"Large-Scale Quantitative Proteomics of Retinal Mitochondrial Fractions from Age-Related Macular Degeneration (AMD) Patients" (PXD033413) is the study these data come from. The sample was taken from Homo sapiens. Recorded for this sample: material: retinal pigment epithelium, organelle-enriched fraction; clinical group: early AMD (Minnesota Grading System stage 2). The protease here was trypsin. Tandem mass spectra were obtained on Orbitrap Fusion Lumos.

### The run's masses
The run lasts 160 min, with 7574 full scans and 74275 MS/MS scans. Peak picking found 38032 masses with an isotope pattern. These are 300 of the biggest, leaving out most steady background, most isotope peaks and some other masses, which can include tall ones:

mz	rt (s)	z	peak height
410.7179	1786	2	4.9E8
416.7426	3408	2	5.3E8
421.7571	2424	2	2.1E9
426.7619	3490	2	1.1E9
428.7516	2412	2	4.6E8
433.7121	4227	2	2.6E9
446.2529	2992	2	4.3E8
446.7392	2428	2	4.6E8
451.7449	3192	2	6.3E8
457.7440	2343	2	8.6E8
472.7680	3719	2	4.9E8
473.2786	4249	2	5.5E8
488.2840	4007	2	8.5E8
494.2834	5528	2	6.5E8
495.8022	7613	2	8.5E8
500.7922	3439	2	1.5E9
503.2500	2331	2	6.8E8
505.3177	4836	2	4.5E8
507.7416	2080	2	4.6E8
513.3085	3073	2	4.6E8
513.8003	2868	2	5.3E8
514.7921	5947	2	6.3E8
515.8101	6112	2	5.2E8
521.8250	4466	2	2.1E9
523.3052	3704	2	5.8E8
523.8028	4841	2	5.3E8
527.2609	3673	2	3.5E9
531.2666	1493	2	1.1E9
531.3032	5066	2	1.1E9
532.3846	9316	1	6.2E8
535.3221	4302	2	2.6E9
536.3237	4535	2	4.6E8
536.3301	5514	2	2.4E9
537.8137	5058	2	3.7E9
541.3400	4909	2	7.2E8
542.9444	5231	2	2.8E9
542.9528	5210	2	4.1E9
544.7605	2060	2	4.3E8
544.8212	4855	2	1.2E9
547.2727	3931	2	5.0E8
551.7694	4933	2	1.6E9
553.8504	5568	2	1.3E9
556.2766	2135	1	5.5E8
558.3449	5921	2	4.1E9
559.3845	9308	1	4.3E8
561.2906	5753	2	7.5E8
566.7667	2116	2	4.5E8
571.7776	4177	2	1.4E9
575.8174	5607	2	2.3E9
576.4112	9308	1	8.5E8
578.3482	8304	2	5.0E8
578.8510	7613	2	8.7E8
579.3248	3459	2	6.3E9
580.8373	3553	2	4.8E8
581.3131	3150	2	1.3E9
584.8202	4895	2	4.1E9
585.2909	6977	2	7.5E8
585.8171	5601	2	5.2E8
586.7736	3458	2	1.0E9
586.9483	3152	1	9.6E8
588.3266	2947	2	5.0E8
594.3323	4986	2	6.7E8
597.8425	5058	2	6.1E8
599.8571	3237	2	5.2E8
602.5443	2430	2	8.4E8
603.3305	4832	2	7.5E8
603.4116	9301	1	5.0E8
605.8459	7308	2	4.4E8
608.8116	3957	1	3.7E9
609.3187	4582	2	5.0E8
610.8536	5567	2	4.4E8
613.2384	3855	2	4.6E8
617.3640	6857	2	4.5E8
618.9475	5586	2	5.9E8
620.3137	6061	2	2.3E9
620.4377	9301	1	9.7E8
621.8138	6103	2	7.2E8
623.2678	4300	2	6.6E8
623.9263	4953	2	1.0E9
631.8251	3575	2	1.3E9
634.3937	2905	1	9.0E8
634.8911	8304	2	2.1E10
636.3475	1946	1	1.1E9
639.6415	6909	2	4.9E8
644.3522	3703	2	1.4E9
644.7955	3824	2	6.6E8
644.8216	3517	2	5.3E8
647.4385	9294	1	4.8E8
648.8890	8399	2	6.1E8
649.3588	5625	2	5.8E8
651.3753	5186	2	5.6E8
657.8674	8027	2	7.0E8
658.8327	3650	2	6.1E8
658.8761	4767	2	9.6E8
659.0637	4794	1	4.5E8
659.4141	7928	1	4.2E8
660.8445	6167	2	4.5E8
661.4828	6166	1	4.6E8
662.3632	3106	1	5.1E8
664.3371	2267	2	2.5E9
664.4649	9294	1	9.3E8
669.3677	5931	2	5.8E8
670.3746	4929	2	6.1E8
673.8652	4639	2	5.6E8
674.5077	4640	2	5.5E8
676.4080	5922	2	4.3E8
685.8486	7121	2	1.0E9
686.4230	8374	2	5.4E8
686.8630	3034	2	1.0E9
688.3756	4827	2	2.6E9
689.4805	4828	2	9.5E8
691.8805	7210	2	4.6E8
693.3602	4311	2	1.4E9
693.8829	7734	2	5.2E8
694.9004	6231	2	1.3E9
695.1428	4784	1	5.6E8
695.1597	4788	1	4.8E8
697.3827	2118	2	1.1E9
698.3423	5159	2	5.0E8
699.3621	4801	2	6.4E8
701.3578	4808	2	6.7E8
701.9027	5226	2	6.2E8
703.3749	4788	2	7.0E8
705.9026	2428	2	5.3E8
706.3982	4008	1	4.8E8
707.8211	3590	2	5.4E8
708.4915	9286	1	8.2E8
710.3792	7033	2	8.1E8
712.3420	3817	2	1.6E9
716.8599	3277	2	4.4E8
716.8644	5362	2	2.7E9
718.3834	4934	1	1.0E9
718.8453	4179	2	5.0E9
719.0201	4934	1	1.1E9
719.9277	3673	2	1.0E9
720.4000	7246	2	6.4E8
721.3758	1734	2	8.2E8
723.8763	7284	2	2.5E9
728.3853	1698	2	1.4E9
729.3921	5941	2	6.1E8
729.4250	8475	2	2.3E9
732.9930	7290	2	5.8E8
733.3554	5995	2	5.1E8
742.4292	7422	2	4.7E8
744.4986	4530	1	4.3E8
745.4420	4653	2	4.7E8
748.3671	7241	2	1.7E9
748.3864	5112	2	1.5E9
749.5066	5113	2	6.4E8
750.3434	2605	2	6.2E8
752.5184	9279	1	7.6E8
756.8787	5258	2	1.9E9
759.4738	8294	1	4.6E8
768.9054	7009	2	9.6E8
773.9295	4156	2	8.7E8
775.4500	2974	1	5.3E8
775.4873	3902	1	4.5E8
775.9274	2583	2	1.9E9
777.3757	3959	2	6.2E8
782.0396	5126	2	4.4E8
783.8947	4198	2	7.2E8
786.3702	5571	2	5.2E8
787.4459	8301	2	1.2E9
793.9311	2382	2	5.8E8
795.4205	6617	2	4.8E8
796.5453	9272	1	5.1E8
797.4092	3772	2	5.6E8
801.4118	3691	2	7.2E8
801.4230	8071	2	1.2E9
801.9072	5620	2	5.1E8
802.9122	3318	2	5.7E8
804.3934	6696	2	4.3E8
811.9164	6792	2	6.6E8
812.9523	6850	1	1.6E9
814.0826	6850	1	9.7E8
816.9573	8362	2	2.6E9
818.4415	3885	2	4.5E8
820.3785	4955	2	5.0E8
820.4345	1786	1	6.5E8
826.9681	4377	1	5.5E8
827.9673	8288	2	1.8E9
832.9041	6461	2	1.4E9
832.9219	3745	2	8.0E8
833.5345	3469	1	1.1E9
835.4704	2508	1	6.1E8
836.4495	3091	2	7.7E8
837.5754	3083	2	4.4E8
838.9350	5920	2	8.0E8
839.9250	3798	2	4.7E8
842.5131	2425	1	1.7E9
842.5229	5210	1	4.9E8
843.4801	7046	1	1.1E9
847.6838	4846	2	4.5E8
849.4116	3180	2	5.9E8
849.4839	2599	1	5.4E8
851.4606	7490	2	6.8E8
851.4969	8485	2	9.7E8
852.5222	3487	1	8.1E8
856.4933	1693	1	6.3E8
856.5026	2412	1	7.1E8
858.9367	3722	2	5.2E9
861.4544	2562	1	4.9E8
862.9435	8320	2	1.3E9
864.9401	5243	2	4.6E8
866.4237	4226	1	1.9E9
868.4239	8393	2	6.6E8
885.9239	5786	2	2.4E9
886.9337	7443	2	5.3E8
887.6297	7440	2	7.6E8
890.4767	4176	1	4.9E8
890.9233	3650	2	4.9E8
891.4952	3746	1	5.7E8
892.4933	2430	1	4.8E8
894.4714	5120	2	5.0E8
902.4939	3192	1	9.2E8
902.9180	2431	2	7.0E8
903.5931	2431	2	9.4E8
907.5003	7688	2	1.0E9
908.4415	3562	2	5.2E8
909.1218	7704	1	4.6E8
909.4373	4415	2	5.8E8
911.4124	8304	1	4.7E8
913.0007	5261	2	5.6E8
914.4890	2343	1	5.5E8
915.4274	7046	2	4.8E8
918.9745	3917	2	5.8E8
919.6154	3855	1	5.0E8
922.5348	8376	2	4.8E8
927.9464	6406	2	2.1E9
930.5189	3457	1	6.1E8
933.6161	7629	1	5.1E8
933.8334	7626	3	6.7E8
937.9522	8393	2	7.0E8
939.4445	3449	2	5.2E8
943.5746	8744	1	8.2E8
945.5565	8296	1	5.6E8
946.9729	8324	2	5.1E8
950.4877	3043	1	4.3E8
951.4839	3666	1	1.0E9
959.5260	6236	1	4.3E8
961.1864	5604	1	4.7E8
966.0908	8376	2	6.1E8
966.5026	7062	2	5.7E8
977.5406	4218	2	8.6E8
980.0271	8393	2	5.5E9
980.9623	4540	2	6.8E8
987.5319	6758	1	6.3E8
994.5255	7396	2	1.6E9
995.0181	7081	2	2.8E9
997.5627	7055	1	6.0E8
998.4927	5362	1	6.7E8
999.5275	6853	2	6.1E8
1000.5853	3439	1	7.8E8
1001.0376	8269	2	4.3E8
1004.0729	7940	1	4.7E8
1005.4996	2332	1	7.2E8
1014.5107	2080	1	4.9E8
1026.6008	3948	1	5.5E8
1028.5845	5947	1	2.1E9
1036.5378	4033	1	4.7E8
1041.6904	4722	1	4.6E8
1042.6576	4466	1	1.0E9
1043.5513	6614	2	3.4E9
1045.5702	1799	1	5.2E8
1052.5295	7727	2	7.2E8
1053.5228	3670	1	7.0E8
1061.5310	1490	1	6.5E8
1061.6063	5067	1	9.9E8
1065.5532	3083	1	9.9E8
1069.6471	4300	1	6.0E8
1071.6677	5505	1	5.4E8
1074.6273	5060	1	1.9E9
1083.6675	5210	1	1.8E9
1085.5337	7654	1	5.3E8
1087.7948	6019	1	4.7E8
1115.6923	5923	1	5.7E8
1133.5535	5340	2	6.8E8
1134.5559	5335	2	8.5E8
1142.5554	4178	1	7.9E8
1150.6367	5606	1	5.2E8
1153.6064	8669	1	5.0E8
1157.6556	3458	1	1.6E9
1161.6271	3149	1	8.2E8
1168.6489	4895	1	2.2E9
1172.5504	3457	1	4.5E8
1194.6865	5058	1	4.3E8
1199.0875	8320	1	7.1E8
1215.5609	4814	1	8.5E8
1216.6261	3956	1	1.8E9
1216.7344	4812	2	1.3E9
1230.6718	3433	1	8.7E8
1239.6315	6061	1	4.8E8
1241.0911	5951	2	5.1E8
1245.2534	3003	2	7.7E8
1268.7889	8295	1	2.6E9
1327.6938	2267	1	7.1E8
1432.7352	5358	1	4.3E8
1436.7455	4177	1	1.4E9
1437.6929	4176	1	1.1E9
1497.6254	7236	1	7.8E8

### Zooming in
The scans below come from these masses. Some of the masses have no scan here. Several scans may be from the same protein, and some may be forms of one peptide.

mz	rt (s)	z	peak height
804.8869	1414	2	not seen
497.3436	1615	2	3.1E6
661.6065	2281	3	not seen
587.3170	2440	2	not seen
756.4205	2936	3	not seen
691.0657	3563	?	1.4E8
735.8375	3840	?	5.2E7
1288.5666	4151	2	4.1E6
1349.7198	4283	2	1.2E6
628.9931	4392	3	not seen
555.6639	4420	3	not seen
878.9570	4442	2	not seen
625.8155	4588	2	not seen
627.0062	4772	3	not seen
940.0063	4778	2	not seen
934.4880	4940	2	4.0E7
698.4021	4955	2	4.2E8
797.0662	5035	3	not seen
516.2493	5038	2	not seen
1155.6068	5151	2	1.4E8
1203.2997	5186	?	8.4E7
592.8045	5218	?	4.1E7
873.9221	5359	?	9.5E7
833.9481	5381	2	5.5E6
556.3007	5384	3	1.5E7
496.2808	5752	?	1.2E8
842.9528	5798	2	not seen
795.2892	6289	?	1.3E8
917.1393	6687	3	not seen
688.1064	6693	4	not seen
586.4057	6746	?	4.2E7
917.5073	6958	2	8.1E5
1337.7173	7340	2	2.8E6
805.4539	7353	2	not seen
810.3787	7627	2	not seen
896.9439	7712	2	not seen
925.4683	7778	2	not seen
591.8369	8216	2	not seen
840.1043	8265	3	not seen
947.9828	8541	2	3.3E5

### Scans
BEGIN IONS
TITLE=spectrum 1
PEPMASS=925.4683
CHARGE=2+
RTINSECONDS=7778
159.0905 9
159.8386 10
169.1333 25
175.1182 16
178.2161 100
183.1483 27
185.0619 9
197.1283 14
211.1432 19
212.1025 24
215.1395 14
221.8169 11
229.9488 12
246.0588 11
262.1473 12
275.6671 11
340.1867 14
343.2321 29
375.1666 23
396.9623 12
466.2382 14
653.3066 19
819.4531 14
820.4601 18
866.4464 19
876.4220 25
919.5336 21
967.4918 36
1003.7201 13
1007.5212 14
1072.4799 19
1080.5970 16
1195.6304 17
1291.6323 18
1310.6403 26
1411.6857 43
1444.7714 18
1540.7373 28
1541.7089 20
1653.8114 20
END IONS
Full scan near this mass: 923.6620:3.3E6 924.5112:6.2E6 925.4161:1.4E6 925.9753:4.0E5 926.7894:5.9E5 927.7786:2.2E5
Candidates, best first:
1. VPLETDDLTTWLYQR | almost certain, 99%
From: Acyl-CoA:lysophosphatidylglycerol acyltransferase 1 (LPGAT1, Q92604)
Matched peaks:
159.0905: W immonium
169.1333: a2
175.1182: y1
197.1283: b2
340.1867: internal PLE
466.2382: y3
866.4464: y6
967.4918: y7
1080.5970: y8
1195.6304: y9
1310.6403: y10
1411.6857: y11
1540.7373: y12
1653.8114: y13

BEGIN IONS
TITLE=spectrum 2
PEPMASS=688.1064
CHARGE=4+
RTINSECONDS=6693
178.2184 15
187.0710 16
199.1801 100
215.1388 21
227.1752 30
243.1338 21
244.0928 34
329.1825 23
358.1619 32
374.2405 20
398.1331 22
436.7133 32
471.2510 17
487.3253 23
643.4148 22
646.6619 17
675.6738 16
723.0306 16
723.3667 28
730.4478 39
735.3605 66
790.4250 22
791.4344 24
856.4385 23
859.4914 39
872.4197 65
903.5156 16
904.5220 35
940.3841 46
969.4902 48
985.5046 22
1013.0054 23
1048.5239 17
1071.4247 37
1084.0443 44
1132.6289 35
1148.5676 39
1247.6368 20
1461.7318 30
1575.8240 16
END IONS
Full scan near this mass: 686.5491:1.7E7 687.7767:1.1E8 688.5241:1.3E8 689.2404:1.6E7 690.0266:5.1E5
Candidates, best first:
1. ILGEGIAASPEHIDVVYLHGYGWPR | almost certain, 99%
From: Peroxisomal bifunctional enzyme (EHHADH, Q08426)
Matched peaks:
187.0710: internal GE
199.1801: a2
227.1752: b2
244.0928: internal GEG
436.7133: y7++
646.6619: y16+++
675.6738: y17+++
723.0306: y19+++
723.3667: y19+++ 13C
735.3605: y6
856.4385: y14++
872.4197: y7
969.4902: y16++
985.5046: y8
1013.0054: y17++
1048.5239: y18++
1084.0443: y19++
1148.5676: y9
1247.6368: y10
1461.7318: y12

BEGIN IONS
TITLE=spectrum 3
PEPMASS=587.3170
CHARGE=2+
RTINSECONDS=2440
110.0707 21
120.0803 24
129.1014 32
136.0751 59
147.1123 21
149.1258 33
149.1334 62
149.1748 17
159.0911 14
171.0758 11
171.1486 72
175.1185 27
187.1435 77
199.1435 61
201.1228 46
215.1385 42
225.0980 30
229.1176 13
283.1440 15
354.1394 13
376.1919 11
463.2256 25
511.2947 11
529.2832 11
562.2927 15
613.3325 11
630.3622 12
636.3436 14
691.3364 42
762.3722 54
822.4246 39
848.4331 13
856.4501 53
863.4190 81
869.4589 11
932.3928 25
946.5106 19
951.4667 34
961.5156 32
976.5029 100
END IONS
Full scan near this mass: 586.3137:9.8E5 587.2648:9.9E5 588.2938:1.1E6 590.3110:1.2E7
Candidates, best first:
1. NILASPIM(ox)NGK | highly likely, 90%
From: Rod cGMP-specific 3',5'-cyclic phosphodiesterase subunit alpha (PDE6A, P16499)
Matched peaks:
129.1014: y1-H2O
147.1123: y1
762.3722: y7
856.4501: b8
946.5106: y9

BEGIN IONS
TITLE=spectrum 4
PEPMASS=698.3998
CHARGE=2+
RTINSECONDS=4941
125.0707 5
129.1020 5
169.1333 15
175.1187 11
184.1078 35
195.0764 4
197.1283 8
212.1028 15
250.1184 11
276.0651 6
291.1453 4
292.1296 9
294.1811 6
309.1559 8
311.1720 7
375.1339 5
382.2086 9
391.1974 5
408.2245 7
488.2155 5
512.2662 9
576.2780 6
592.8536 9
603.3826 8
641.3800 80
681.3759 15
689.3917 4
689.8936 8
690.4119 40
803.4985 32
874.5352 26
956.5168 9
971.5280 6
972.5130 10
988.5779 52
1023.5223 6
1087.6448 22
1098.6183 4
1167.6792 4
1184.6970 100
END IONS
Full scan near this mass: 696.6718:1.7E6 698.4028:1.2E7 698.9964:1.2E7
Candidates, best first:
1. NPPVNAISTTLLR | almost certain, 99%
From: Peroxisomal bifunctional enzyme (EHHADH, Q08426)
Matched peaks:
169.1333: internal PV-CO
175.1187: y1
184.1078: a2
195.0764: b2-NH3
197.1283: internal PV
212.1028: b2
291.1453: b3-H2O
292.1296: b3-NH3
294.1811: internal PPV
309.1559: b3
311.1720: internal PVN
382.2086: internal PVNA
391.1974: b4-NH3
408.2245: b4
576.2780: b6-NH3
592.8536: y11++
603.3826: y5
641.3800: y12++
689.3917: p-H2O++
689.8936: p-NH3++
690.4119: y6
803.4985: y7
874.5352: y8
988.5779: y9
1087.6448: y10
1167.6792: y11-NH3
1184.6970: y11

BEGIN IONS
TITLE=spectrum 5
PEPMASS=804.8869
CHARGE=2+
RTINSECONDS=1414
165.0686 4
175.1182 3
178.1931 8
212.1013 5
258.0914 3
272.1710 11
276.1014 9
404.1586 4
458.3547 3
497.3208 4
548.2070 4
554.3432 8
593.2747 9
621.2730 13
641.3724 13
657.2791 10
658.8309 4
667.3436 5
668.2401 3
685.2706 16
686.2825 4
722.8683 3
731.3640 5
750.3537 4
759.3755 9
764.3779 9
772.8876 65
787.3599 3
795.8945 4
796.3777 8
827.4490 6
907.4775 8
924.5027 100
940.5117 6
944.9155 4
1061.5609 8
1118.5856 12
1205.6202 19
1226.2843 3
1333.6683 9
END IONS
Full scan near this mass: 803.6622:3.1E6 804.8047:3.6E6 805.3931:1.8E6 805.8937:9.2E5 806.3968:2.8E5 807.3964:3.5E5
Candidates, best first:
1. M(ox)QQSGHPWSGPKPR | almost certain, 99%
From: Peroxisomal bifunctional enzyme (EHHADH, Q08426)
Matched peaks:
175.1182: y1
212.1013: b2-CH4SO
258.0914: b2-H2O
272.1710: y2
276.1014: b2
404.1586: b3
497.3208: y4
548.2070: b5
554.3432: y5
621.2730: b6-CH4SO
641.3724: y6
657.2791: a6
658.8309: y12-NH3++
667.3436: y12++
668.2401: b6-NH3
685.2706: b6
722.8683: y13-NH3++
731.3640: y13++
772.8876: p-CH4SO++
795.8945: p-H2O++
796.3777: p-NH3++
827.4490: y7
907.4775: y8-NH3
924.5027: y8
1061.5609: y9
1118.5856: y10
1205.6202: y11
1333.6683: y12

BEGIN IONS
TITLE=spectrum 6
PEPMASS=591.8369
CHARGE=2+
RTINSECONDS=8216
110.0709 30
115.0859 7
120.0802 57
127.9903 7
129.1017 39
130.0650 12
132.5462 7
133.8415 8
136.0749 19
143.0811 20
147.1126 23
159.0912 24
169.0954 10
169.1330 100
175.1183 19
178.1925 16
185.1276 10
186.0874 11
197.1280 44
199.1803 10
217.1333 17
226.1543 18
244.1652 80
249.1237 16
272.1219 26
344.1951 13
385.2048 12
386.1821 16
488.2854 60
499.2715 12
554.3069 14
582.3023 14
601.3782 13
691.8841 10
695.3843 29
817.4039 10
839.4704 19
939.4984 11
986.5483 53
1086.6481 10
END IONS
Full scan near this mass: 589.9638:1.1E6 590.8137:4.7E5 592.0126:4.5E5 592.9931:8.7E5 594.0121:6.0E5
Candidates, best first:
1. PVFTHLPFPK | almost certain, 99%
From: Bombesin receptor-activated protein C6orf89 (C6orf89, Q6UWU4)
Matched peaks:
110.0709: H immonium
120.0802: F immonium
129.1017: y1-H2O
147.1126: y1
169.1330: a2
197.1280: b2
226.1543: y2-H2O
244.1652: y2
249.1237: internal FT
344.1951: b3
386.1821: internal FTH
488.2854: y4
554.3069: a5
582.3023: b5
601.3782: y5
695.3843: b6
839.4704: y7
939.4984: b8
986.5483: y8

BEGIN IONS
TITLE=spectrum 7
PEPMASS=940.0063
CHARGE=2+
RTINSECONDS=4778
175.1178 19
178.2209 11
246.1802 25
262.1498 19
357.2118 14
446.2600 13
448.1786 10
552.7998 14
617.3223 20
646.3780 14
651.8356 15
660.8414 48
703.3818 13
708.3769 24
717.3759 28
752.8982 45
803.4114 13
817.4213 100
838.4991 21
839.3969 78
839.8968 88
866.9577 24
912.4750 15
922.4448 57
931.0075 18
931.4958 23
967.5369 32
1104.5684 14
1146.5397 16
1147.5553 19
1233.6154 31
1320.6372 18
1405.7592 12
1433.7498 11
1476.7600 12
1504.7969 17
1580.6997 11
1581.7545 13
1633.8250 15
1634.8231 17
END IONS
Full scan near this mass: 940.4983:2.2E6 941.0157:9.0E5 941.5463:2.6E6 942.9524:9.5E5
Candidates, best first:
1. MRLPNLLEHESLAEVK | almost certain, 99%
From: Secreted frizzled-related protein 5 (SFRP5, Q5T4F7)
Matched peaks:
246.1802: y2
357.2118: y3-H2O
446.2600: y4
552.7998: b9++
617.3223: b10++
646.3780: y6
651.8356: b11-H2O++
660.8414: b11++
708.3769: b6-NH3
717.3759: b12++
752.8982: b13++
817.4213: b14++
838.4991: b7
866.9577: b15++
912.4750: y8
931.0075: p-H2O++
931.4958: p-NH3++
967.5369: b8
1405.7592: a12
1433.7498: b12
1504.7969: b13
1633.8250: b14
1634.8231: b14 13C

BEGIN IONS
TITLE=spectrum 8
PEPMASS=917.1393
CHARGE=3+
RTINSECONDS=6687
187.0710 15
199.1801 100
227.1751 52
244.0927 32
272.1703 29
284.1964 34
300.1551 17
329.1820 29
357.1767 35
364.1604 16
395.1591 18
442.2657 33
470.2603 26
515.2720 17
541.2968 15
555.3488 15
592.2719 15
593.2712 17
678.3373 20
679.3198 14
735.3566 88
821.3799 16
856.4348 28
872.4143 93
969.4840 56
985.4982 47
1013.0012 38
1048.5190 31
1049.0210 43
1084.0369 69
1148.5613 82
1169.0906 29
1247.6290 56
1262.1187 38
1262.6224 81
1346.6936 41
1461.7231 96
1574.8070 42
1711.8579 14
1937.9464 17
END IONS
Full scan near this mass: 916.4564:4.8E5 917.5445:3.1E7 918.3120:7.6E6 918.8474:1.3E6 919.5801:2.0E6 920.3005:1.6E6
The same neutral mass as scan 2, at another charge and at about the same time. Shared peaks include that scan's y9, y10, y12, y14++, y16++, y17++, y18++ and y19++.
Candidates, best first:
1. ILGEGIAASPEHIDVVYLHGYGWPR | almost certain, 99%
From: Peroxisomal bifunctional enzyme (EHHADH, Q08426)
Matched peaks:
187.0710: internal GE
199.1801: a2
227.1751: b2
244.0927: internal GEG
272.1703: y2
284.1964: b3
300.1551: internal LGE
357.1767: internal LGEG
364.1604: internal PEH
442.2657: a5
470.2603: b5
515.2720: y4
592.2719: internal PEHID
678.3373: y5
735.3566: y6
856.4348: y14++
872.4143: y7
969.4840: y16++
985.4982: y8
1013.0012: y17++
1048.5190: y18++
1049.0210: y18++ 13C
1084.0369: y19++
1148.5613: y9
1169.0906: y21++
1247.6290: y10
1262.1187: y23++
1262.6224: y23++ 13C
1346.6936: y11
1461.7231: y12
1574.8070: y13
1711.8579: y14
1937.9464: y16

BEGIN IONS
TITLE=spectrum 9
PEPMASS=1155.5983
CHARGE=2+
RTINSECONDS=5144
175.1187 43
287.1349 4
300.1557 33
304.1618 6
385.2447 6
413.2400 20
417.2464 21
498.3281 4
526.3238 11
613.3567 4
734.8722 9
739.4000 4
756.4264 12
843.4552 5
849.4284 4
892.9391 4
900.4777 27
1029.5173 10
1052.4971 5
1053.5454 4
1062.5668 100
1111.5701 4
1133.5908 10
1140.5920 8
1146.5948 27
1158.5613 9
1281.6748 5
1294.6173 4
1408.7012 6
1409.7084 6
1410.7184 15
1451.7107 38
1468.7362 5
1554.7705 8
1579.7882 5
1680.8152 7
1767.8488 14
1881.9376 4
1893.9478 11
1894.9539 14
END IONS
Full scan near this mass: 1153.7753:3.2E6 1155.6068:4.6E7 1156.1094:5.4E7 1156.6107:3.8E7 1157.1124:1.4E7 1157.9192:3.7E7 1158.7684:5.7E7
Candidates, best first:
1. ADLLLSTQPGREEGSPLELER | almost certain, 99%
From: Amino acid transporter heavy chain SLC3A2 (SLC3A2, P08195)
Matched peaks:
175.1187: y1
287.1349: y2-NH3
300.1557: b3
304.1618: y2
385.2447: a4
413.2400: b4
417.2464: y3
498.3281: a5
526.3238: b5
613.3567: b6
734.8722: y13++
739.4000: y6-NH3
756.4264: y6
843.4552: y7
849.4284: y15++
892.9391: y16++
900.4777: y8
1029.5173: y9
1062.5668: y19++
1111.5701: y20-NH3++
1146.5948: p-H2O++
1158.5613: y10
1281.6748: b12
1410.7184: b13
1451.7107: y13-NH3
1468.7362: y13
1554.7705: b15
1579.7882: y14-NH3
1680.8152: y15-NH3
1767.8488: y16-NH3
1893.9478: b18
1894.9539: b18 13C

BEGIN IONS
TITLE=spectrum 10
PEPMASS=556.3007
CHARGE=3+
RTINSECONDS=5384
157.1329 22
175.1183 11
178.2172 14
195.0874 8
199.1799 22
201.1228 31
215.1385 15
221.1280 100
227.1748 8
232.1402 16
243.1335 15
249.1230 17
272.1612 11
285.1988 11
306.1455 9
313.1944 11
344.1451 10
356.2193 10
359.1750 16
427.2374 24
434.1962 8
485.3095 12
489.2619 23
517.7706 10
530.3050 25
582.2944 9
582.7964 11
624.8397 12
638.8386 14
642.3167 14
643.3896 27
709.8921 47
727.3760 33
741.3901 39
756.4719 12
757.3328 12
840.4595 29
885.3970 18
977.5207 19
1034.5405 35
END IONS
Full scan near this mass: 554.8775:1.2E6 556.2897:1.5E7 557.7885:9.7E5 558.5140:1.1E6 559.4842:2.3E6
Candidates, best first:
1. TFGLTLGHVVD(-h2o)EIQR | more likely than not, 75%
2. TFGLTLGHVVDE(-h2o)IQR | less likely, 10%
3. something else | less likely, 15%
The fragments leave the site open.
From: Peroxisomal bifunctional enzyme (EHHADH, Q08426)
Matched peaks under the best match:
175.1183: y1
195.0874: internal GH
215.1385: internal LT
221.1280: a2
243.1335: internal EI
249.1230: b2
272.1612: internal GLT
306.1455: b3
489.2619: y8++
517.7706: y9++
624.8397: y11++
642.3167: y5
709.8921: y13++
741.3901: y6
840.4595: y7
977.5207: y8
1034.5405: y9

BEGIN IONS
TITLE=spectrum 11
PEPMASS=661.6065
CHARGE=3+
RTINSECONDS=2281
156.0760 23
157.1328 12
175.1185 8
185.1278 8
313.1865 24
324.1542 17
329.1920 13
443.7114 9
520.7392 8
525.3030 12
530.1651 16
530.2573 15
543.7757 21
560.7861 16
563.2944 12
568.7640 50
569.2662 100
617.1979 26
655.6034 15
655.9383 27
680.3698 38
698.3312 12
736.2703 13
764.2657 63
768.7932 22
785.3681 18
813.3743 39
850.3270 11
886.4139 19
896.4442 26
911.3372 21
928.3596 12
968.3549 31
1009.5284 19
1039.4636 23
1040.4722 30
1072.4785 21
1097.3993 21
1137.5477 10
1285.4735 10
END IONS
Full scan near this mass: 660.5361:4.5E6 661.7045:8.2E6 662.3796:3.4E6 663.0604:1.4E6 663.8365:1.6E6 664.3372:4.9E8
Candidates, best first:
1. C(pyrocam)RDDSFFGETSHNYHK | more likely than not, 70%
2. something else | less likely, 30%
From: Matrin-3 (MATR3, P43243), if the peptide is right
Matched peaks:
443.7114: y7++
530.1651: b4
617.1979: b5
655.6034: p-H2O+++
655.9383: p-H2O+++ 13C
698.3312: y5
736.2703: a6
764.2657: b6
768.7932: b13++
785.3681: y6
850.3270: b14++
886.4139: y7
911.3372: b7
968.3549: b8
1072.4785: y9
1097.3993: b9
1285.4735: b11

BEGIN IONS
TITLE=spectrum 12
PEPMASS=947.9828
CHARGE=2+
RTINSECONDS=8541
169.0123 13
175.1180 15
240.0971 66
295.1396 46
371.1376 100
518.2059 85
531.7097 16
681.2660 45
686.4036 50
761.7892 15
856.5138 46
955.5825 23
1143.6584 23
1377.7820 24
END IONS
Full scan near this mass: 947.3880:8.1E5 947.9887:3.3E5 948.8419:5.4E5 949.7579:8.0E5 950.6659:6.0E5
Candidates, best first:
1. (fo)-GGPMFYASTVGLPTVLEK | about even, 40%
2. something else | about even, 60%
From: Peroxisomal bifunctional enzyme (EHHADH, Q08426), if the peptide is right
Matched peaks:
240.0971: b3
371.1376: b4
518.2059: b5
681.2660: b6
686.4036: y6
856.5138: y8
955.5825: y9
1143.6584: y11

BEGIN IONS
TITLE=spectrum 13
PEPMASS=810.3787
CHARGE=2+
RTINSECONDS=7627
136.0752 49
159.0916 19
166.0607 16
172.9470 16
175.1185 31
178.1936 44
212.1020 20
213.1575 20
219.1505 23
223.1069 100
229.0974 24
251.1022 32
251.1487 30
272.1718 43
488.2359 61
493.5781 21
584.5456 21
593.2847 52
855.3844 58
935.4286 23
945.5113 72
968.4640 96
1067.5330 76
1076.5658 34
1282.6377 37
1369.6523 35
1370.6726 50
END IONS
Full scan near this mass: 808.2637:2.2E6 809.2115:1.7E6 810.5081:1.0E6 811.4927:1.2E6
Candidates, best first:
1. SYSSQVLFDWMTR | almost certain, 99%
From: UBX domain-containing protein 8 (UBXN8, O00124)
Matched peaks:
136.0752: Y immonium
159.0916: W immonium
175.1185: y1
213.1575: internal VL
223.1069: a2
251.1022: b2
593.2847: y4
855.3844: y6
968.4640: y7
1067.5330: y8
1369.6523: y11

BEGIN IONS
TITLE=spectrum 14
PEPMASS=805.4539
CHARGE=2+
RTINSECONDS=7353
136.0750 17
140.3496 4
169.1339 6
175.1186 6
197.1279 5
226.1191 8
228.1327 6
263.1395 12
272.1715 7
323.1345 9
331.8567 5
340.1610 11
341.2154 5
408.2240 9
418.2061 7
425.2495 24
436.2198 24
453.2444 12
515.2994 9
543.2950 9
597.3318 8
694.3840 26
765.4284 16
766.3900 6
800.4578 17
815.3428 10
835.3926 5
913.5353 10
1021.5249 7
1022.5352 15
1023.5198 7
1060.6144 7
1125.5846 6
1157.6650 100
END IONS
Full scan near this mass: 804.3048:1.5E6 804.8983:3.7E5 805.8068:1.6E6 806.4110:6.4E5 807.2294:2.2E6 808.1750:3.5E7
Candidates, best first:
1. KNN(-nh3)LPFLTNVTLPR | about even, 45%
2. KN(-nh3)NLPFLTNVTLPR | less likely, 25%
3. something else | less likely, 30%
The fragments leave the site open.
From: Acyl-CoA:lysophosphatidylglycerol acyltransferase 1 (LPGAT1, Q92604), if the peptide is right
Matched peaks under the best match:
175.1186: y1
226.1191: b2-NH3
272.1715: y2
323.1345: b3-NH3
340.1610: b3
425.2495: a4
436.2198: b4-NH3
453.2444: b4
800.4578: y7
1060.6144: y9
1157.6650: y10

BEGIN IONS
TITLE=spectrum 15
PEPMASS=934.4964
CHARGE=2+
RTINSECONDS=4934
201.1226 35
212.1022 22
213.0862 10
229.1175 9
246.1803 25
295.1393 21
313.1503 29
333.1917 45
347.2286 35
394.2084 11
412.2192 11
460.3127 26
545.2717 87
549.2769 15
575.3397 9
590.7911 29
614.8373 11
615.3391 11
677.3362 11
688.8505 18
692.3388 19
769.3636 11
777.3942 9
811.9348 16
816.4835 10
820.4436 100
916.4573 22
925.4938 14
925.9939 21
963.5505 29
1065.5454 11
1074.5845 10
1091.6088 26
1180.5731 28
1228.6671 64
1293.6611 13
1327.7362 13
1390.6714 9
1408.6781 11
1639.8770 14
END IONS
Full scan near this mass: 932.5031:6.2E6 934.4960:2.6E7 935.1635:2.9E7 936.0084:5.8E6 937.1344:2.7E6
Candidates, best first:
1. EVPNTVHQFQLDITVK | almost certain, 99%
From: NADH dehydrogenase [ubiquinone] 1 alpha subcomplex subunit 6 (NDUFA6, P56556)
Matched peaks:
201.1226: a2
212.1022: internal PN
229.1175: b2
246.1803: y2
295.1393: internal PNT-H2O
313.1503: internal PNT
347.2286: y3
412.2192: internal VPNT
460.3127: y4
549.2769: internal PNTVH
575.3397: y5
590.7911: b10++
614.8373: y10++
615.3391: y10++ 13C
677.3362: internal PNTVHQ
777.3942: b7
811.9348: y14-NH3++
816.4835: y7
820.4436: y14++
925.4938: p-H2O++
925.9939: p-NH3++
963.5505: y8
1074.5845: y9-NH3
1091.6088: y9
1180.5731: b10
1228.6671: y10
1293.6611: b11
1327.7362: y11
1390.6714: b12-H2O
1408.6781: b12
1639.8770: y14

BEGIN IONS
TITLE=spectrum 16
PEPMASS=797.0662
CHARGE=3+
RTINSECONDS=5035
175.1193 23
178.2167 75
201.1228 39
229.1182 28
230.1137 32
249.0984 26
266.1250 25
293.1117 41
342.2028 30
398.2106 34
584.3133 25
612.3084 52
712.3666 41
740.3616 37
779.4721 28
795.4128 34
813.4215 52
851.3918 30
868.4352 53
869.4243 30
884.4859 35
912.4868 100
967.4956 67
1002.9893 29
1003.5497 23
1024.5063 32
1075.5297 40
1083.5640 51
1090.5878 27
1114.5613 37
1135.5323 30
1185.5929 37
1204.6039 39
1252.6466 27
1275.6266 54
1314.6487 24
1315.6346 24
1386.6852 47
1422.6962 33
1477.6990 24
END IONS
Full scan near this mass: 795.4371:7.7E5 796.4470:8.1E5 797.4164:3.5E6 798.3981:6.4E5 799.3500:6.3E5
Candidates, best first:
1. ARNELQTVYEAFVQQHQAEK | almost certain, 99%
From: Microtubule-associated tumor suppressor 1 (MTUS1, Q9ULD2)
Matched peaks:
201.1228: internal TV
230.1137: internal QT
266.1250: internal QH
293.1117: internal YE
398.2106: b7-H2O++
584.3133: b5
612.3084: y5
712.3666: b6
740.3616: y6
795.4128: b7-H2O
813.4215: b7
851.3918: y7-NH3
868.4352: y7
912.4868: b8
967.4956: y8
1024.5063: y17++
1114.5613: y9
1185.5929: y10
1204.6039: b10
1275.6266: b11
1314.6487: y11
1422.6962: b12
1477.6990: y12

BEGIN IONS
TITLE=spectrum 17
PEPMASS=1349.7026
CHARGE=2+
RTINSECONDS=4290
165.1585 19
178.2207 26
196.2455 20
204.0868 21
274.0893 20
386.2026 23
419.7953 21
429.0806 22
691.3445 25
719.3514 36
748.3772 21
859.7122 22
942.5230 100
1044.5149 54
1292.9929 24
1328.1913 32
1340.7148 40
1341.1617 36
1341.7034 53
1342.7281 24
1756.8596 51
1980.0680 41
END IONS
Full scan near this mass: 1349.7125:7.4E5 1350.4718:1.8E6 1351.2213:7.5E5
Candidates, best first:
1. TPPTANHPVEPVTSVTQPSELLQQK | about even, 60%
2. something else | about even, 40%
From: Protein transport protein Sec24B (SEC24B, O95487), if the peptide is right
Matched peaks:
386.2026: y3-NH3
719.3514: b7
942.5230: y8
1044.5149: b10
1340.7148: p-H2O++
1341.7034: b13
1756.8596: b17
1980.0680: y18

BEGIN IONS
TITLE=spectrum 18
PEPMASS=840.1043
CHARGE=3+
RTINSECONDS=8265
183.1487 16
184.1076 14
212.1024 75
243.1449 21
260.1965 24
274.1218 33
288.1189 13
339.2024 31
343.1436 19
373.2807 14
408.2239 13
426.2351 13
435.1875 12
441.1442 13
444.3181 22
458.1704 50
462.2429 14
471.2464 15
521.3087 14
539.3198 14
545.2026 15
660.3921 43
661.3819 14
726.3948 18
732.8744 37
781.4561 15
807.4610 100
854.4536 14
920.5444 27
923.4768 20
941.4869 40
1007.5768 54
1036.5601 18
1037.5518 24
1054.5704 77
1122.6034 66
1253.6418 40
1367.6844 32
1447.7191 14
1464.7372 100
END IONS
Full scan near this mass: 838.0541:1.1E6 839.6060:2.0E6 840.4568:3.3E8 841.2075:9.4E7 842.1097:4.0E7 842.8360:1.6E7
Candidates, best first:
1. LC(cam)NKPIQSLPNMDSIFSEALLK | almost certain, 99%
From: Peroxisomal bifunctional enzyme (EHHADH, Q08426)
Matched peaks:
184.1076: internal PN-CO
212.1024: internal PN
243.1449: internal NK
260.1965: y2
274.1218: b2
288.1189: internal SEA
339.2024: internal PIQ
343.1436: internal PNM
373.2807: y3
426.2351: internal PIQS
435.1875: internal FSEA
444.3181: y4
458.1704: internal PNMD
462.2429: b8-H2O++
471.2464: b8++
539.3198: internal PIQSL
545.2026: internal PNMDS
660.3921: y6
726.3948: b6
732.8744: y13++
807.4610: y7
854.4536: b7
920.5444: y8
923.4768: b8-H2O
941.4869: b8
1007.5768: y9
1036.5601: b9-H2O
1037.5518: b9-NH3
1054.5704: b9
1122.6034: y10
1253.6418: y11
1367.6844: y12
1447.7191: y13-NH3
1464.7372: y13

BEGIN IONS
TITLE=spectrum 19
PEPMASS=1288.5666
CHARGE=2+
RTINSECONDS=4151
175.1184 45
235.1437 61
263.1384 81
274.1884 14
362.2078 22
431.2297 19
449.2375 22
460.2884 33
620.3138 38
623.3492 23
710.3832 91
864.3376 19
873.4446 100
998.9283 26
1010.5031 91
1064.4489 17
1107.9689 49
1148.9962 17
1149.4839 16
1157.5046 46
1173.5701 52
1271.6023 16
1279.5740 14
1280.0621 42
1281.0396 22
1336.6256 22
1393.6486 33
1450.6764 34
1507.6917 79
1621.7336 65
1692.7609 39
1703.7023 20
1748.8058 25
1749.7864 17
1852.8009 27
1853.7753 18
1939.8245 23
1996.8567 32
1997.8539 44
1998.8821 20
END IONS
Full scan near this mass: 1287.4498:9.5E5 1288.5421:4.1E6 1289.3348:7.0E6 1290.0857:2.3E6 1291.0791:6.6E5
Candidates, best first:
1. YVVSMGSC(cam)ANGGGYYHYSYSVVR | almost certain, 99%
From: NADH dehydrogenase [ubiquinone] iron-sulfur protein 7, mitochondrial (NDUFS7, O75251)
Matched peaks:
175.1184: y1
235.1437: a2
263.1384: b2
274.1884: y2
362.2078: b3
431.2297: b4-H2O
449.2375: b4
460.2884: y4
623.3492: y5
710.3832: y6
873.4446: y7
998.9283: y18++
1010.5031: y8
1064.4489: y19++
1107.9689: y20++
1148.9962: y21-NH3++
1157.5046: y21++
1173.5701: y9
1279.5740: p-H2O++
1280.0621: p-NH3++
1336.6256: y10
1393.6486: y11
1450.6764: y12
1507.6917: y13
1621.7336: y14
1692.7609: y15
1703.7023: b16
1852.8009: y16
1939.8245: y17
1996.8567: y18
1997.8539: y18 13C

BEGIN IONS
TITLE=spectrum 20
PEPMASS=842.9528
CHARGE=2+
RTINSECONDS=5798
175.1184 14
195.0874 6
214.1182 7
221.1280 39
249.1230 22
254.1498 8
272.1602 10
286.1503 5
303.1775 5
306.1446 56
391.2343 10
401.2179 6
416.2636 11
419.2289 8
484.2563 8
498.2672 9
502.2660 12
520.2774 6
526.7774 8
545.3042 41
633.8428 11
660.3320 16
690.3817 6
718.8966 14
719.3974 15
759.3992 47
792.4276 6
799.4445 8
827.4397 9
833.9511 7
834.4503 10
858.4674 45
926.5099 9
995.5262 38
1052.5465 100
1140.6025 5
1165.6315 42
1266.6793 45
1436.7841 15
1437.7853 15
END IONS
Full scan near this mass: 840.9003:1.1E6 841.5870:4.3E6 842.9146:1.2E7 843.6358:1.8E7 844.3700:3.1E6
Candidates, best first:
1. TFGLTLGHVVDEIQR | almost certain, 99%
From: Peroxisomal bifunctional enzyme (EHHADH, Q08426)
Matched peaks:
175.1184: y1
195.0874: internal GH
221.1280: a2
249.1230: b2
254.1498: internal GLT-H2O
272.1602: internal GLT
286.1503: y2-NH3
303.1775: y2
306.1446: b3
391.2343: a4
401.2179: b4-H2O
416.2636: y3
419.2289: b4
498.2672: y8++
502.2660: b5-H2O
520.2774: b5
526.7774: y9++
545.3042: y4
633.8428: y11++
660.3320: y5
690.3817: b7
718.8966: y13++
719.3974: y13++ 13C
759.3992: y6
792.4276: y14++
799.4445: a8
827.4397: b8
833.9511: p-H2O++
834.4503: p-H2O++ 13C
858.4674: y7
926.5099: b9
995.5262: y8
1052.5465: y9
1140.6025: b11
1165.6315: y10
1266.6793: y11
1436.7841: y13
1437.7853: y13 13C

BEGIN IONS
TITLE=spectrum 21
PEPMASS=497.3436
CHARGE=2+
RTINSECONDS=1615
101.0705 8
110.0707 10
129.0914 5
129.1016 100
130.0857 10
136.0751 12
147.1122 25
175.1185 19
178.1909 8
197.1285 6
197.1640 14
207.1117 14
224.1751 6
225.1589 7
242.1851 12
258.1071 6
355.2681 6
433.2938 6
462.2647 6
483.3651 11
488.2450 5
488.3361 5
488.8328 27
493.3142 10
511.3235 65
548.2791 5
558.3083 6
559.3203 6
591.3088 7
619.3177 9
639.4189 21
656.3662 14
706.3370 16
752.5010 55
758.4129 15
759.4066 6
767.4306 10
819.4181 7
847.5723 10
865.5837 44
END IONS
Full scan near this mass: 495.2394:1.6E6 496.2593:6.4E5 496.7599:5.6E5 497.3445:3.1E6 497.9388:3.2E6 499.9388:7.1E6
Candidates, best first:
1. KLLKPGPLK | almost certain, 99%
From: Secreted frizzled-related protein 5 (SFRP5, Q5T4F7)
Matched peaks:
129.1016: y1-H2O
130.0857: y1-NH3
147.1122: y1
224.1751: b2-H2O
225.1589: b2-NH3
242.1851: b2
355.2681: b3
433.2938: y8++
483.3651: b4
488.3361: p-H2O++
488.8328: p-NH3++
511.3235: y5
639.4189: y6
752.5010: y7
847.5723: b8
865.5837: y8

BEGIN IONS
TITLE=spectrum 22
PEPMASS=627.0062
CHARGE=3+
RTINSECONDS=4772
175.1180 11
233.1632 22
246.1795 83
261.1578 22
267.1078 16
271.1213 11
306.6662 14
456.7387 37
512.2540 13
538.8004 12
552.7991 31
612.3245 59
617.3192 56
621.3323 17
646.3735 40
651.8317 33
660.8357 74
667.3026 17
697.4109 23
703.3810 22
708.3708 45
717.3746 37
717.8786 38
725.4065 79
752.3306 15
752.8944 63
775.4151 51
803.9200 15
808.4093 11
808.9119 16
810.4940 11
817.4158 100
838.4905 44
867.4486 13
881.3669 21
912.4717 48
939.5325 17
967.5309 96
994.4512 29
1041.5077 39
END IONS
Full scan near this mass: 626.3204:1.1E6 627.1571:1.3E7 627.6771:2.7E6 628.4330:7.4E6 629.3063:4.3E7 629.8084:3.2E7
Same neutral mass as scan 7, in a different charge state and at about the same time. Recurring here: scan 7's b10++, b11++, b12++, b13++, b14++, y2, y6 and y8.
Candidates, best first:
1. MRLPNLLEHESLAEVK | almost certain, 99%
From: Secreted frizzled-related protein 5 (SFRP5, Q5T4F7)
Matched peaks:
246.1795: y2
267.1078: internal EH
271.1213: b2-NH3
306.6662: b5++
456.7387: y8++
512.2540: y9-H2O++
552.7991: b9++
612.3245: b5
617.3192: b10++
621.3323: p-NH3+++
646.3735: y6
651.8317: b11-H2O++
660.8357: b11++
697.4109: a6
708.3708: b12-H2O++
717.3746: b12++
717.8786: b12++ 13C
725.4065: b6
752.8944: b13++
775.4151: y7
808.4093: b14-H2O++
808.9119: b14-H2O++ 13C
810.4940: a7
817.4158: b14++
838.4905: b7
912.4717: y8
939.5325: a8
967.5309: b8
1041.5077: y9

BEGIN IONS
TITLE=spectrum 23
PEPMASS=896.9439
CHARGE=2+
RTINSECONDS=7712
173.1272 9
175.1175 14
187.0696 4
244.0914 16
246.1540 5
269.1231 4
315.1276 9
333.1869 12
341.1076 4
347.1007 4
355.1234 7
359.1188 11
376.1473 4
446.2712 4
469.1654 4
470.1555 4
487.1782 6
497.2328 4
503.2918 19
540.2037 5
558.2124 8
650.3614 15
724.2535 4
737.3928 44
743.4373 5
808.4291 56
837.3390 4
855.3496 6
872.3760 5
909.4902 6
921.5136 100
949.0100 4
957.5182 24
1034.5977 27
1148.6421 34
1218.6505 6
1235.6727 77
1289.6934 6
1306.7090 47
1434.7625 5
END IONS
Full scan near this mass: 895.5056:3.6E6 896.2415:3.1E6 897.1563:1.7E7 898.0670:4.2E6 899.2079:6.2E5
Candidates, best first:
1. GDADQASNILASFGLSAR | almost certain, 99%
From: Matrin-3 (MATR3, P43243)
Matched peaks:
175.1175: y1
187.0696: internal DA
244.0914: b3
246.1540: y2
315.1276: internal ADQ
333.1869: y3
341.1076: b4-H2O
359.1188: b4
446.2712: y4
469.1654: b5-H2O
470.1555: b5-NH3
487.1782: b5
503.2918: y5
540.2037: b6-H2O
558.2124: b6
650.3614: y6
737.3928: y7
808.4291: y8
855.3496: b9-NH3
872.3760: b9
921.5136: y9
1034.5977: y10
1148.6421: y11
1218.6505: y12-NH3
1235.6727: y12
1289.6934: y13-NH3
1306.7090: y13
1434.7625: y14

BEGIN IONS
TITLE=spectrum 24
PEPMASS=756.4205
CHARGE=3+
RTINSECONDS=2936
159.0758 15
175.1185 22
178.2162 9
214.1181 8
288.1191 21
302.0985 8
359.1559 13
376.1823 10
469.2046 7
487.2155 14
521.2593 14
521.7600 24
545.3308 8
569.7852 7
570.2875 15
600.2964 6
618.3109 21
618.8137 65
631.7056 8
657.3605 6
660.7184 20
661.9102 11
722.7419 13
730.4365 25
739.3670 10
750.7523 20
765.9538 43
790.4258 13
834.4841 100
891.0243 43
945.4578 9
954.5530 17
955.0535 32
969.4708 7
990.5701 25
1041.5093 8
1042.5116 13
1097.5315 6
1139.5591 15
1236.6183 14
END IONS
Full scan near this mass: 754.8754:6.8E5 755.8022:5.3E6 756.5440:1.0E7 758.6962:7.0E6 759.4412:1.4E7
Candidates, best first:
1. TGEAQIHAHLVRPYVGIHLR | almost certain, 99%
From: GDP-fucose protein O-fucosyltransferase 1 (POFUT1, Q9H488)
Matched peaks:
159.0758: b2
175.1185: y1
288.1191: b3
359.1559: b4
469.2046: b5-H2O
487.2155: b5
521.2593: b10-NH3++
600.2964: b6
657.3605: b12++
660.7184: y17+++
661.9102: y11++
722.7419: y19+++
730.4365: y12++
750.7523: p-NH3+++
765.9538: y13++
834.4841: y14++
891.0243: y15++
945.4578: b9
954.5530: y8
955.0535: y16++
990.5701: y17++
1041.5093: b10-NH3

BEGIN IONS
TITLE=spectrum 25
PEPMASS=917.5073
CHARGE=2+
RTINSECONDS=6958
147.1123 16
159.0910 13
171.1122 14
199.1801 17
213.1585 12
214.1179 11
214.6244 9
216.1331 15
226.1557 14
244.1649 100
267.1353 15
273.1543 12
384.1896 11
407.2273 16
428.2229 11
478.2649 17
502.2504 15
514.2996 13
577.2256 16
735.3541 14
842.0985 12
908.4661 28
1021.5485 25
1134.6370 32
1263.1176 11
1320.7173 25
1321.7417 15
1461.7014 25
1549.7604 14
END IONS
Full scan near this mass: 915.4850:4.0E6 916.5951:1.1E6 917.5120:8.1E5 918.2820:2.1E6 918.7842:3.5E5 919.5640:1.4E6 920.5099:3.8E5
Candidates, best first:
1. SKGLQWIIDTTIAYPK | almost certain, 99%
From: Acyl-CoA:lysophosphatidylglycerol acyltransferase 1 (LPGAT1, Q92604)
Matched peaks:
147.1123: y1
159.0910: W immonium
171.1122: internal GL
216.1331: b2
226.1557: y2-H2O
244.1649: y2
273.1543: b3
407.2273: y3
478.2649: y4
514.2996: b5
908.4661: y8
1021.5485: y9
1134.6370: y10
1320.7173: y11

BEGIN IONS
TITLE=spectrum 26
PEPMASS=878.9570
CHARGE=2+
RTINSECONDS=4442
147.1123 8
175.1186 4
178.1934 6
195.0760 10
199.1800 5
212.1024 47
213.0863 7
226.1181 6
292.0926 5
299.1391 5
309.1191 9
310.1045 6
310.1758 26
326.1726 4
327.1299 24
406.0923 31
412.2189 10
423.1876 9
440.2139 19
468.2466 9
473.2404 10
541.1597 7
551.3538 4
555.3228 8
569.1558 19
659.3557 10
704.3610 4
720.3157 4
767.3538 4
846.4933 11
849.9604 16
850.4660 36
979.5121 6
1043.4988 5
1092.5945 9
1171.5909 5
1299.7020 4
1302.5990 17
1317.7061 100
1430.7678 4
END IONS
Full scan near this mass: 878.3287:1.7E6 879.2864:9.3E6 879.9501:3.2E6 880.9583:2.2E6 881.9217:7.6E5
Candidates, best first:
1. NPDIPQLEPSDYLKK | almost certain, 99%
From: Peroxisomal bifunctional enzyme (EHHADH, Q08426)
Matched peaks:
147.1123: y1
195.0760: b2-NH3
212.1024: b2
213.0863: internal PD
226.1181: internal PQ
309.1191: b3-H2O
310.1045: b3-NH3
326.1726: internal PDI
327.1299: b3
412.2189: a4
423.1876: b4-NH3
440.2139: b4
468.2466: internal PQLE
551.3538: y4
659.3557: y11++
704.3610: internal PSDYLK
850.4660: y7
979.5121: y8
1092.5945: y9
1299.7020: y11-H2O
1317.7061: y11

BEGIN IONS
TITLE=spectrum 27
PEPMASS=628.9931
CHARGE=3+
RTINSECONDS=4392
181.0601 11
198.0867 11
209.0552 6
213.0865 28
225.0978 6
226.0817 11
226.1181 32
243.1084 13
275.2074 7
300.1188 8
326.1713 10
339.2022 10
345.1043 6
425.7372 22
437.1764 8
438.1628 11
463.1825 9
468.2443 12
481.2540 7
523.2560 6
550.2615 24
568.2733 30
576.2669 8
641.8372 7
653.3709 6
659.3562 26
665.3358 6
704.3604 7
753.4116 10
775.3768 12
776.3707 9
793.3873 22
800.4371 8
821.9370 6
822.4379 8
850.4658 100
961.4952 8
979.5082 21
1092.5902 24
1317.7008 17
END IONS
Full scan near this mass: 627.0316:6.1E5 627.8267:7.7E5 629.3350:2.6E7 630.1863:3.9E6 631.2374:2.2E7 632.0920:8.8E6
Relative to scan 26, the neutral mass is about 128.06 Da heavier. Shared peaks include scan 26's y7, y8, y9, y11 and y11++. Moved by the same mass: that scan's b4 to 568.2733 (b5 here).
Candidates, best first:
1. QNPDIPQLEPSDYLKK | almost certain, 99%
From: Peroxisomal bifunctional enzyme (EHHADH, Q08426)
Matched peaks:
213.0865: internal PD
225.0978: b2-H2O
226.0817: b2-NH3
226.1181: internal PQ
243.1084: b2
275.2074: y2
300.1188: internal PSD
326.1713: internal PDI
339.2022: internal IPQ
425.7372: y7++
437.1764: b4-H2O
438.1628: b4-NH3
463.1825: internal PSDY
468.2443: internal PQLE
481.2540: y8-H2O++
550.2615: b5-H2O
568.2733: b5
576.2669: internal PSDYL
659.3562: y11++
704.3604: internal PSDYLK
753.4116: y6
775.3768: b7-H2O
793.3873: b7
821.9370: y14++
822.4379: y14++ 13C
850.4658: y7
961.4952: y8-H2O
979.5082: y8
1092.5902: y9
1317.7008: y11

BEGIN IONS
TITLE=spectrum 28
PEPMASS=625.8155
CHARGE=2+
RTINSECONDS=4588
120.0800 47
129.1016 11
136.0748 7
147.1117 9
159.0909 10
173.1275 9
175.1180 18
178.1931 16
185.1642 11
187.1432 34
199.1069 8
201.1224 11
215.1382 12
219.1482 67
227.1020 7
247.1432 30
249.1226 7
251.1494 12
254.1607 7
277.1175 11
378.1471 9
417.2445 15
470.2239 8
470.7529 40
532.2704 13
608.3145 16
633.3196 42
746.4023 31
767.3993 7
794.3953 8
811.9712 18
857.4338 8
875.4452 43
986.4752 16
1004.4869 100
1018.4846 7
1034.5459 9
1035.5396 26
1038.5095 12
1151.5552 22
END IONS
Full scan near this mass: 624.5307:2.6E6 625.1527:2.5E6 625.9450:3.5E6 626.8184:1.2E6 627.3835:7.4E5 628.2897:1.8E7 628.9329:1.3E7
Candidates, best first:
1. VFEELTDIER | almost certain, 99%
From: Rod cGMP-specific 3',5'-cyclic phosphodiesterase subunit alpha (PDE6A, P16499) (or a close relative)
Matched peaks:
120.0800: F immonium
175.1180: y1
187.1432: internal LT-CO
215.1382: internal LT
219.1482: a2
247.1432: b2
249.1226: internal FE-CO
277.1175: internal FE
417.2445: y3
532.2704: y4
633.3196: y5
746.4023: y6
857.4338: y7-H2O
875.4452: y7
986.4752: y8-H2O
1004.4869: y8
1151.5552: y9

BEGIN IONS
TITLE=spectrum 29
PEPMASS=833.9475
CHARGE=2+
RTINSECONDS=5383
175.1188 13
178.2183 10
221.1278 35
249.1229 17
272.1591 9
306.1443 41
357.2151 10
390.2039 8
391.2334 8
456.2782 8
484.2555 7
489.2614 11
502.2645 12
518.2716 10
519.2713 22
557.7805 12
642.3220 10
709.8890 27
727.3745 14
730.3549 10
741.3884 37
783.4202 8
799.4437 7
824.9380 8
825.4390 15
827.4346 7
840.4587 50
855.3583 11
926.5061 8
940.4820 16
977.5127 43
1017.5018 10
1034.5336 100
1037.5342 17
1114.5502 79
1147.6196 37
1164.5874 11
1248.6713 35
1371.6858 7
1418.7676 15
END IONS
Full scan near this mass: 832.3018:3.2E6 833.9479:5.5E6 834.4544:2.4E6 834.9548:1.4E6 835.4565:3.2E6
Against scan 20, the neutral mass is about 18.01 Da lighter. Recurring here: that scan's b2, b3, b8, b9 and y1. Moved by the same mass, divided by the ion's charge: scan 20's y5 to 642.3220, y6 to 741.3884, y7 to 840.4587, y8 to 977.5127, y8++ to 489.2614.
Candidates, best first:
1. TFGLTLGHVVD(-h2o)EIQR | more likely than not, 75%
2. TFGLTLGHVVDE(-h2o)IQR | less likely, 10%
3. something else | less likely, 15%
The fragments leave the site open.
From: Peroxisomal bifunctional enzyme (EHHADH, Q08426)
Matched peaks under the best match:
175.1188: y1
221.1278: a2
249.1229: b2
272.1591: internal GLT
306.1443: b3
489.2614: y8++
502.2645: b5-H2O
642.3220: y5
709.8890: y13++
741.3884: y6
783.4202: y14++
799.4437: a8
824.9380: p-H2O++
825.4390: p-NH3++
827.4346: b8
840.4587: y7
926.5061: b9
977.5127: y8
1017.5018: y9-NH3
1034.5336: y9
1147.6196: y10
1248.6713: y11
1418.7676: y13

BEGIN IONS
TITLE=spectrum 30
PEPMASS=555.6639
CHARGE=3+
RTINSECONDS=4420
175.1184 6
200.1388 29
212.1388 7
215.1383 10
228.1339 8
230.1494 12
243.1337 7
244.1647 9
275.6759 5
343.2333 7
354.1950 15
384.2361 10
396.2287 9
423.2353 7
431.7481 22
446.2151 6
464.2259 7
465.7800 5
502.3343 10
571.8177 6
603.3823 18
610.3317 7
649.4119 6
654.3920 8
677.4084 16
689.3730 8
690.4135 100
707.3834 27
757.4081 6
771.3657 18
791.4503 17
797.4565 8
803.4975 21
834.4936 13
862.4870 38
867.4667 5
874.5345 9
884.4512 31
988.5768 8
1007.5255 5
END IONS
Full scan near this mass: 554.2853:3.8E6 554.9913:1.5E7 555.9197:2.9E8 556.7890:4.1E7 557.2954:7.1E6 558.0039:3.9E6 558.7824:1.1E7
Relative to scan 4, this peptide measures about 269.18 Da heavier. The peaks in common include that scan's y1, y5, y6, y7, y8 and y9. Moved by the same mass: scan 4's b4 to 677.4084 (b6 here).
Candidates, best first:
1. LRNPPVNAISTTLLR | almost certain, 99%
From: Peroxisomal bifunctional enzyme (EHHADH, Q08426)
Matched peaks:
175.1184: y1
215.1383: internal TL
384.2361: b3
396.2287: b7++
423.2353: b8-NH3++
431.7481: b8++
502.3343: y4
603.3823: y5
649.4119: a6
677.4084: b6
690.4135: y6
791.4503: b7
803.4975: y7
834.4936: a8
862.4870: b8
874.5345: y8
988.5768: y9

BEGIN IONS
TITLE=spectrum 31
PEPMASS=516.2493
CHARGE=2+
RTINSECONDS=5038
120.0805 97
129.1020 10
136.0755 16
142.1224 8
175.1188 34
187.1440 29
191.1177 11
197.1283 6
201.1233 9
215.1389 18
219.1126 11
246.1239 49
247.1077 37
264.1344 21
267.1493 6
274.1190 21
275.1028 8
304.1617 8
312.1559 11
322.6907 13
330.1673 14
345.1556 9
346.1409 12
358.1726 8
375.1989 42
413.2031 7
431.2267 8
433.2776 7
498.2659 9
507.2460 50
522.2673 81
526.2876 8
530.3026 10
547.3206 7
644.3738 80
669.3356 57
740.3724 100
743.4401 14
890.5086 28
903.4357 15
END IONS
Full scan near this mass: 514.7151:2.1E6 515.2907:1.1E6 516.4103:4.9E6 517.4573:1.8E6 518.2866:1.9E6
Candidates, best first:
1. QYAFFAER | almost certain, 99%
From: Peroxisomal bifunctional enzyme (EHHADH, Q08426)
Matched peaks:
120.0805: F immonium
136.0755: Y immonium
175.1188: y1
191.1177: internal AF-CO
219.1126: internal AF
264.1344: a2
274.1190: b2-H2O
275.1028: b2-NH3
304.1617: y2
345.1556: b3-H2O
346.1409: b3-NH3
358.1726: y3-NH3
375.1989: y3
507.2460: p-H2O++
522.2673: y4
669.3356: y5
740.3724: y6
903.4357: y7

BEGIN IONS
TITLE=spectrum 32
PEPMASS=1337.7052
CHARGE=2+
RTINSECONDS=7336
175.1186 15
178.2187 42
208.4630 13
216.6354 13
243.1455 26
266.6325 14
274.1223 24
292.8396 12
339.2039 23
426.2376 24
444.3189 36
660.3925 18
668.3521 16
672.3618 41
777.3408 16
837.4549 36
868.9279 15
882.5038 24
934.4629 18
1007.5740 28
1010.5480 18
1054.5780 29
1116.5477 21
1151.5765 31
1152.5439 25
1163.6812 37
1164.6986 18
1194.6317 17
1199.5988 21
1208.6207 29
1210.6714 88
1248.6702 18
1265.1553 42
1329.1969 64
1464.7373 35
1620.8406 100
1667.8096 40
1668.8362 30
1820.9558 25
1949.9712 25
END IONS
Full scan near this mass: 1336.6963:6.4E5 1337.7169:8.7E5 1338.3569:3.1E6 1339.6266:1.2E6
Against scan 18, this peptide measures about 156.10 Da heavier. Recurring here: that scan's y4, y6, y9 and y13. Shifted by that mass: scan 18's b6 to 882.5038 (b7 here), b7 to 1010.5480 (b8 here), b9 to 1210.6714 (b10 here).
Candidates, best first:
1. RLC(cam)NKPIQSLPNMDSIFSEALLK | highly likely, 90%
From: Peroxisomal bifunctional enzyme (EHHADH, Q08426)
Matched peaks:
243.1455: internal NK
274.1223: internal LC(cam)
339.2039: internal PIQ
426.2376: internal PIQS
444.3189: y4
660.3925: y6
672.3618: b5
868.9279: b15-H2O++
882.5038: b7
934.4629: b16++
1007.5740: y9
1010.5480: b8
1151.5765: b20++
1199.5988: b21-NH3++
1210.6714: b10
1329.1969: p-NH3++
1464.7373: y13
1667.8096: b14

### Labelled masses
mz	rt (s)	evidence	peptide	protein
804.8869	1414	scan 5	M(ox)QQSGHPWSGPKPR	EHHADH
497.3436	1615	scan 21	KLLKPGPLK	SFRP5
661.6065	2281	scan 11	C(pyrocam)RDDSFFGETSHNYHK (uncertain)	MATR3, if the peptide is right
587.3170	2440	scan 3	NILASPIM(ox)NGK	PDE6A
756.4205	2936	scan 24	TGEAQIHAHLVRPYVGIHLR	POFUT1
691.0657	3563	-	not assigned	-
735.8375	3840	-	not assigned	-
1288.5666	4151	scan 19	YVVSMGSC(cam)ANGGGYYHYSYSVVR	NDUFS7
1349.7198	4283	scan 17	TPPTANHPVEPVTSVTQPSELLQQK (uncertain)	SEC24B, if the peptide is right
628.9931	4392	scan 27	QNPDIPQLEPSDYLKK	EHHADH
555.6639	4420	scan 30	LRNPPVNAISTTLLR	EHHADH
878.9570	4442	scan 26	NPDIPQLEPSDYLKK	EHHADH
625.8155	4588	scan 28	VFEELTDIER	PDE6A (or a close relative)
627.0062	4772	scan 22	MRLPNLLEHESLAEVK	SFRP5
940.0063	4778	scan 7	MRLPNLLEHESLAEVK	SFRP5
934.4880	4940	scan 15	EVPNTVHQFQLDITVK	NDUFA6
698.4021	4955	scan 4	NPPVNAISTTLLR	EHHADH
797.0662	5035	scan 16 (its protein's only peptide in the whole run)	ARNELQTVYEAFVQQHQAEK	MTUS1 (rests on one peptide)
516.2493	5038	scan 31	QYAFFAER	EHHADH
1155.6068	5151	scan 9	ADLLLSTQPGREEGSPLELER	SLC3A2
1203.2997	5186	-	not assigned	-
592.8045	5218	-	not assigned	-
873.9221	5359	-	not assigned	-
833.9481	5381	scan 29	TFGLTLGHVVD(-h2o)EIQR (site uncertain)	EHHADH
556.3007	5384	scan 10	TFGLTLGHVVD(-h2o)EIQR (site uncertain)	EHHADH
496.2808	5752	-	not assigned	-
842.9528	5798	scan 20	TFGLTLGHVVDEIQR	EHHADH
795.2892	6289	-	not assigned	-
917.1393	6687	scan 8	ILGEGIAASPEHIDVVYLHGYGWPR	EHHADH
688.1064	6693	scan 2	ILGEGIAASPEHIDVVYLHGYGWPR	EHHADH
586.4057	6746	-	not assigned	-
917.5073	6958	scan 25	SKGLQWIIDTTIAYPK	LPGAT1
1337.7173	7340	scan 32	RLC(cam)NKPIQSLPNMDSIFSEALLK	EHHADH
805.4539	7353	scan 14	KNN(-nh3)LPFLTNVTLPR (only a guess)	LPGAT1, if the peptide is right
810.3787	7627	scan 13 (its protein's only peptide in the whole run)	SYSSQVLFDWMTR	UBXN8 (rests on one peptide)
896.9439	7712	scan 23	GDADQASNILASFGLSAR	MATR3
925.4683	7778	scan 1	VPLETDDLTTWLYQR	LPGAT1
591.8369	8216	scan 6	PVFTHLPFPK	C6orf89
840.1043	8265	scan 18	LC(cam)NKPIQSLPNMDSIFSEALLK	EHHADH
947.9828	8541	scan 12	(fo)-GGPMFYASTVGLPTVLEK (only a guess)	EHHADH, if the peptide is right

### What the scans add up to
- Scans 1 and 25: 2 peptides of Acyl-CoA:lysophosphatidylglycerol acyltransferase 1 (LPGAT1, Q92604). These scans cover residues 246-261 and 292-306 of its 370 residues. Scan 14 may belong here too.
- Scans 2, 4, 5, 8, 10, 18, 20, 26, 27, 29, 30, 31 and 32: 10 peptides of Peroxisomal bifunctional enzyme (EHHADH, Q08426). These scans cover residues 16-30, 71-85, 197-219, 269-276, 351-364, 634-658 and 685-700 of its 723 residues. Scan 12 may belong here too.
- Scans 3 and 28: 2 peptides of Rod cGMP-specific 3',5'-cyclic phosphodiesterase subunit alpha (PDE6A, P16499). These scans cover residues 176-186 and 248-257 of its 860 residues. 1 of the peptides could also come from a close relative.
- Scans 7, 21 and 22: 2 peptides of Secreted frizzled-related protein 5 (SFRP5, Q5T4F7). These scans cover residues 71-86 and 228-236 of its 317 residues.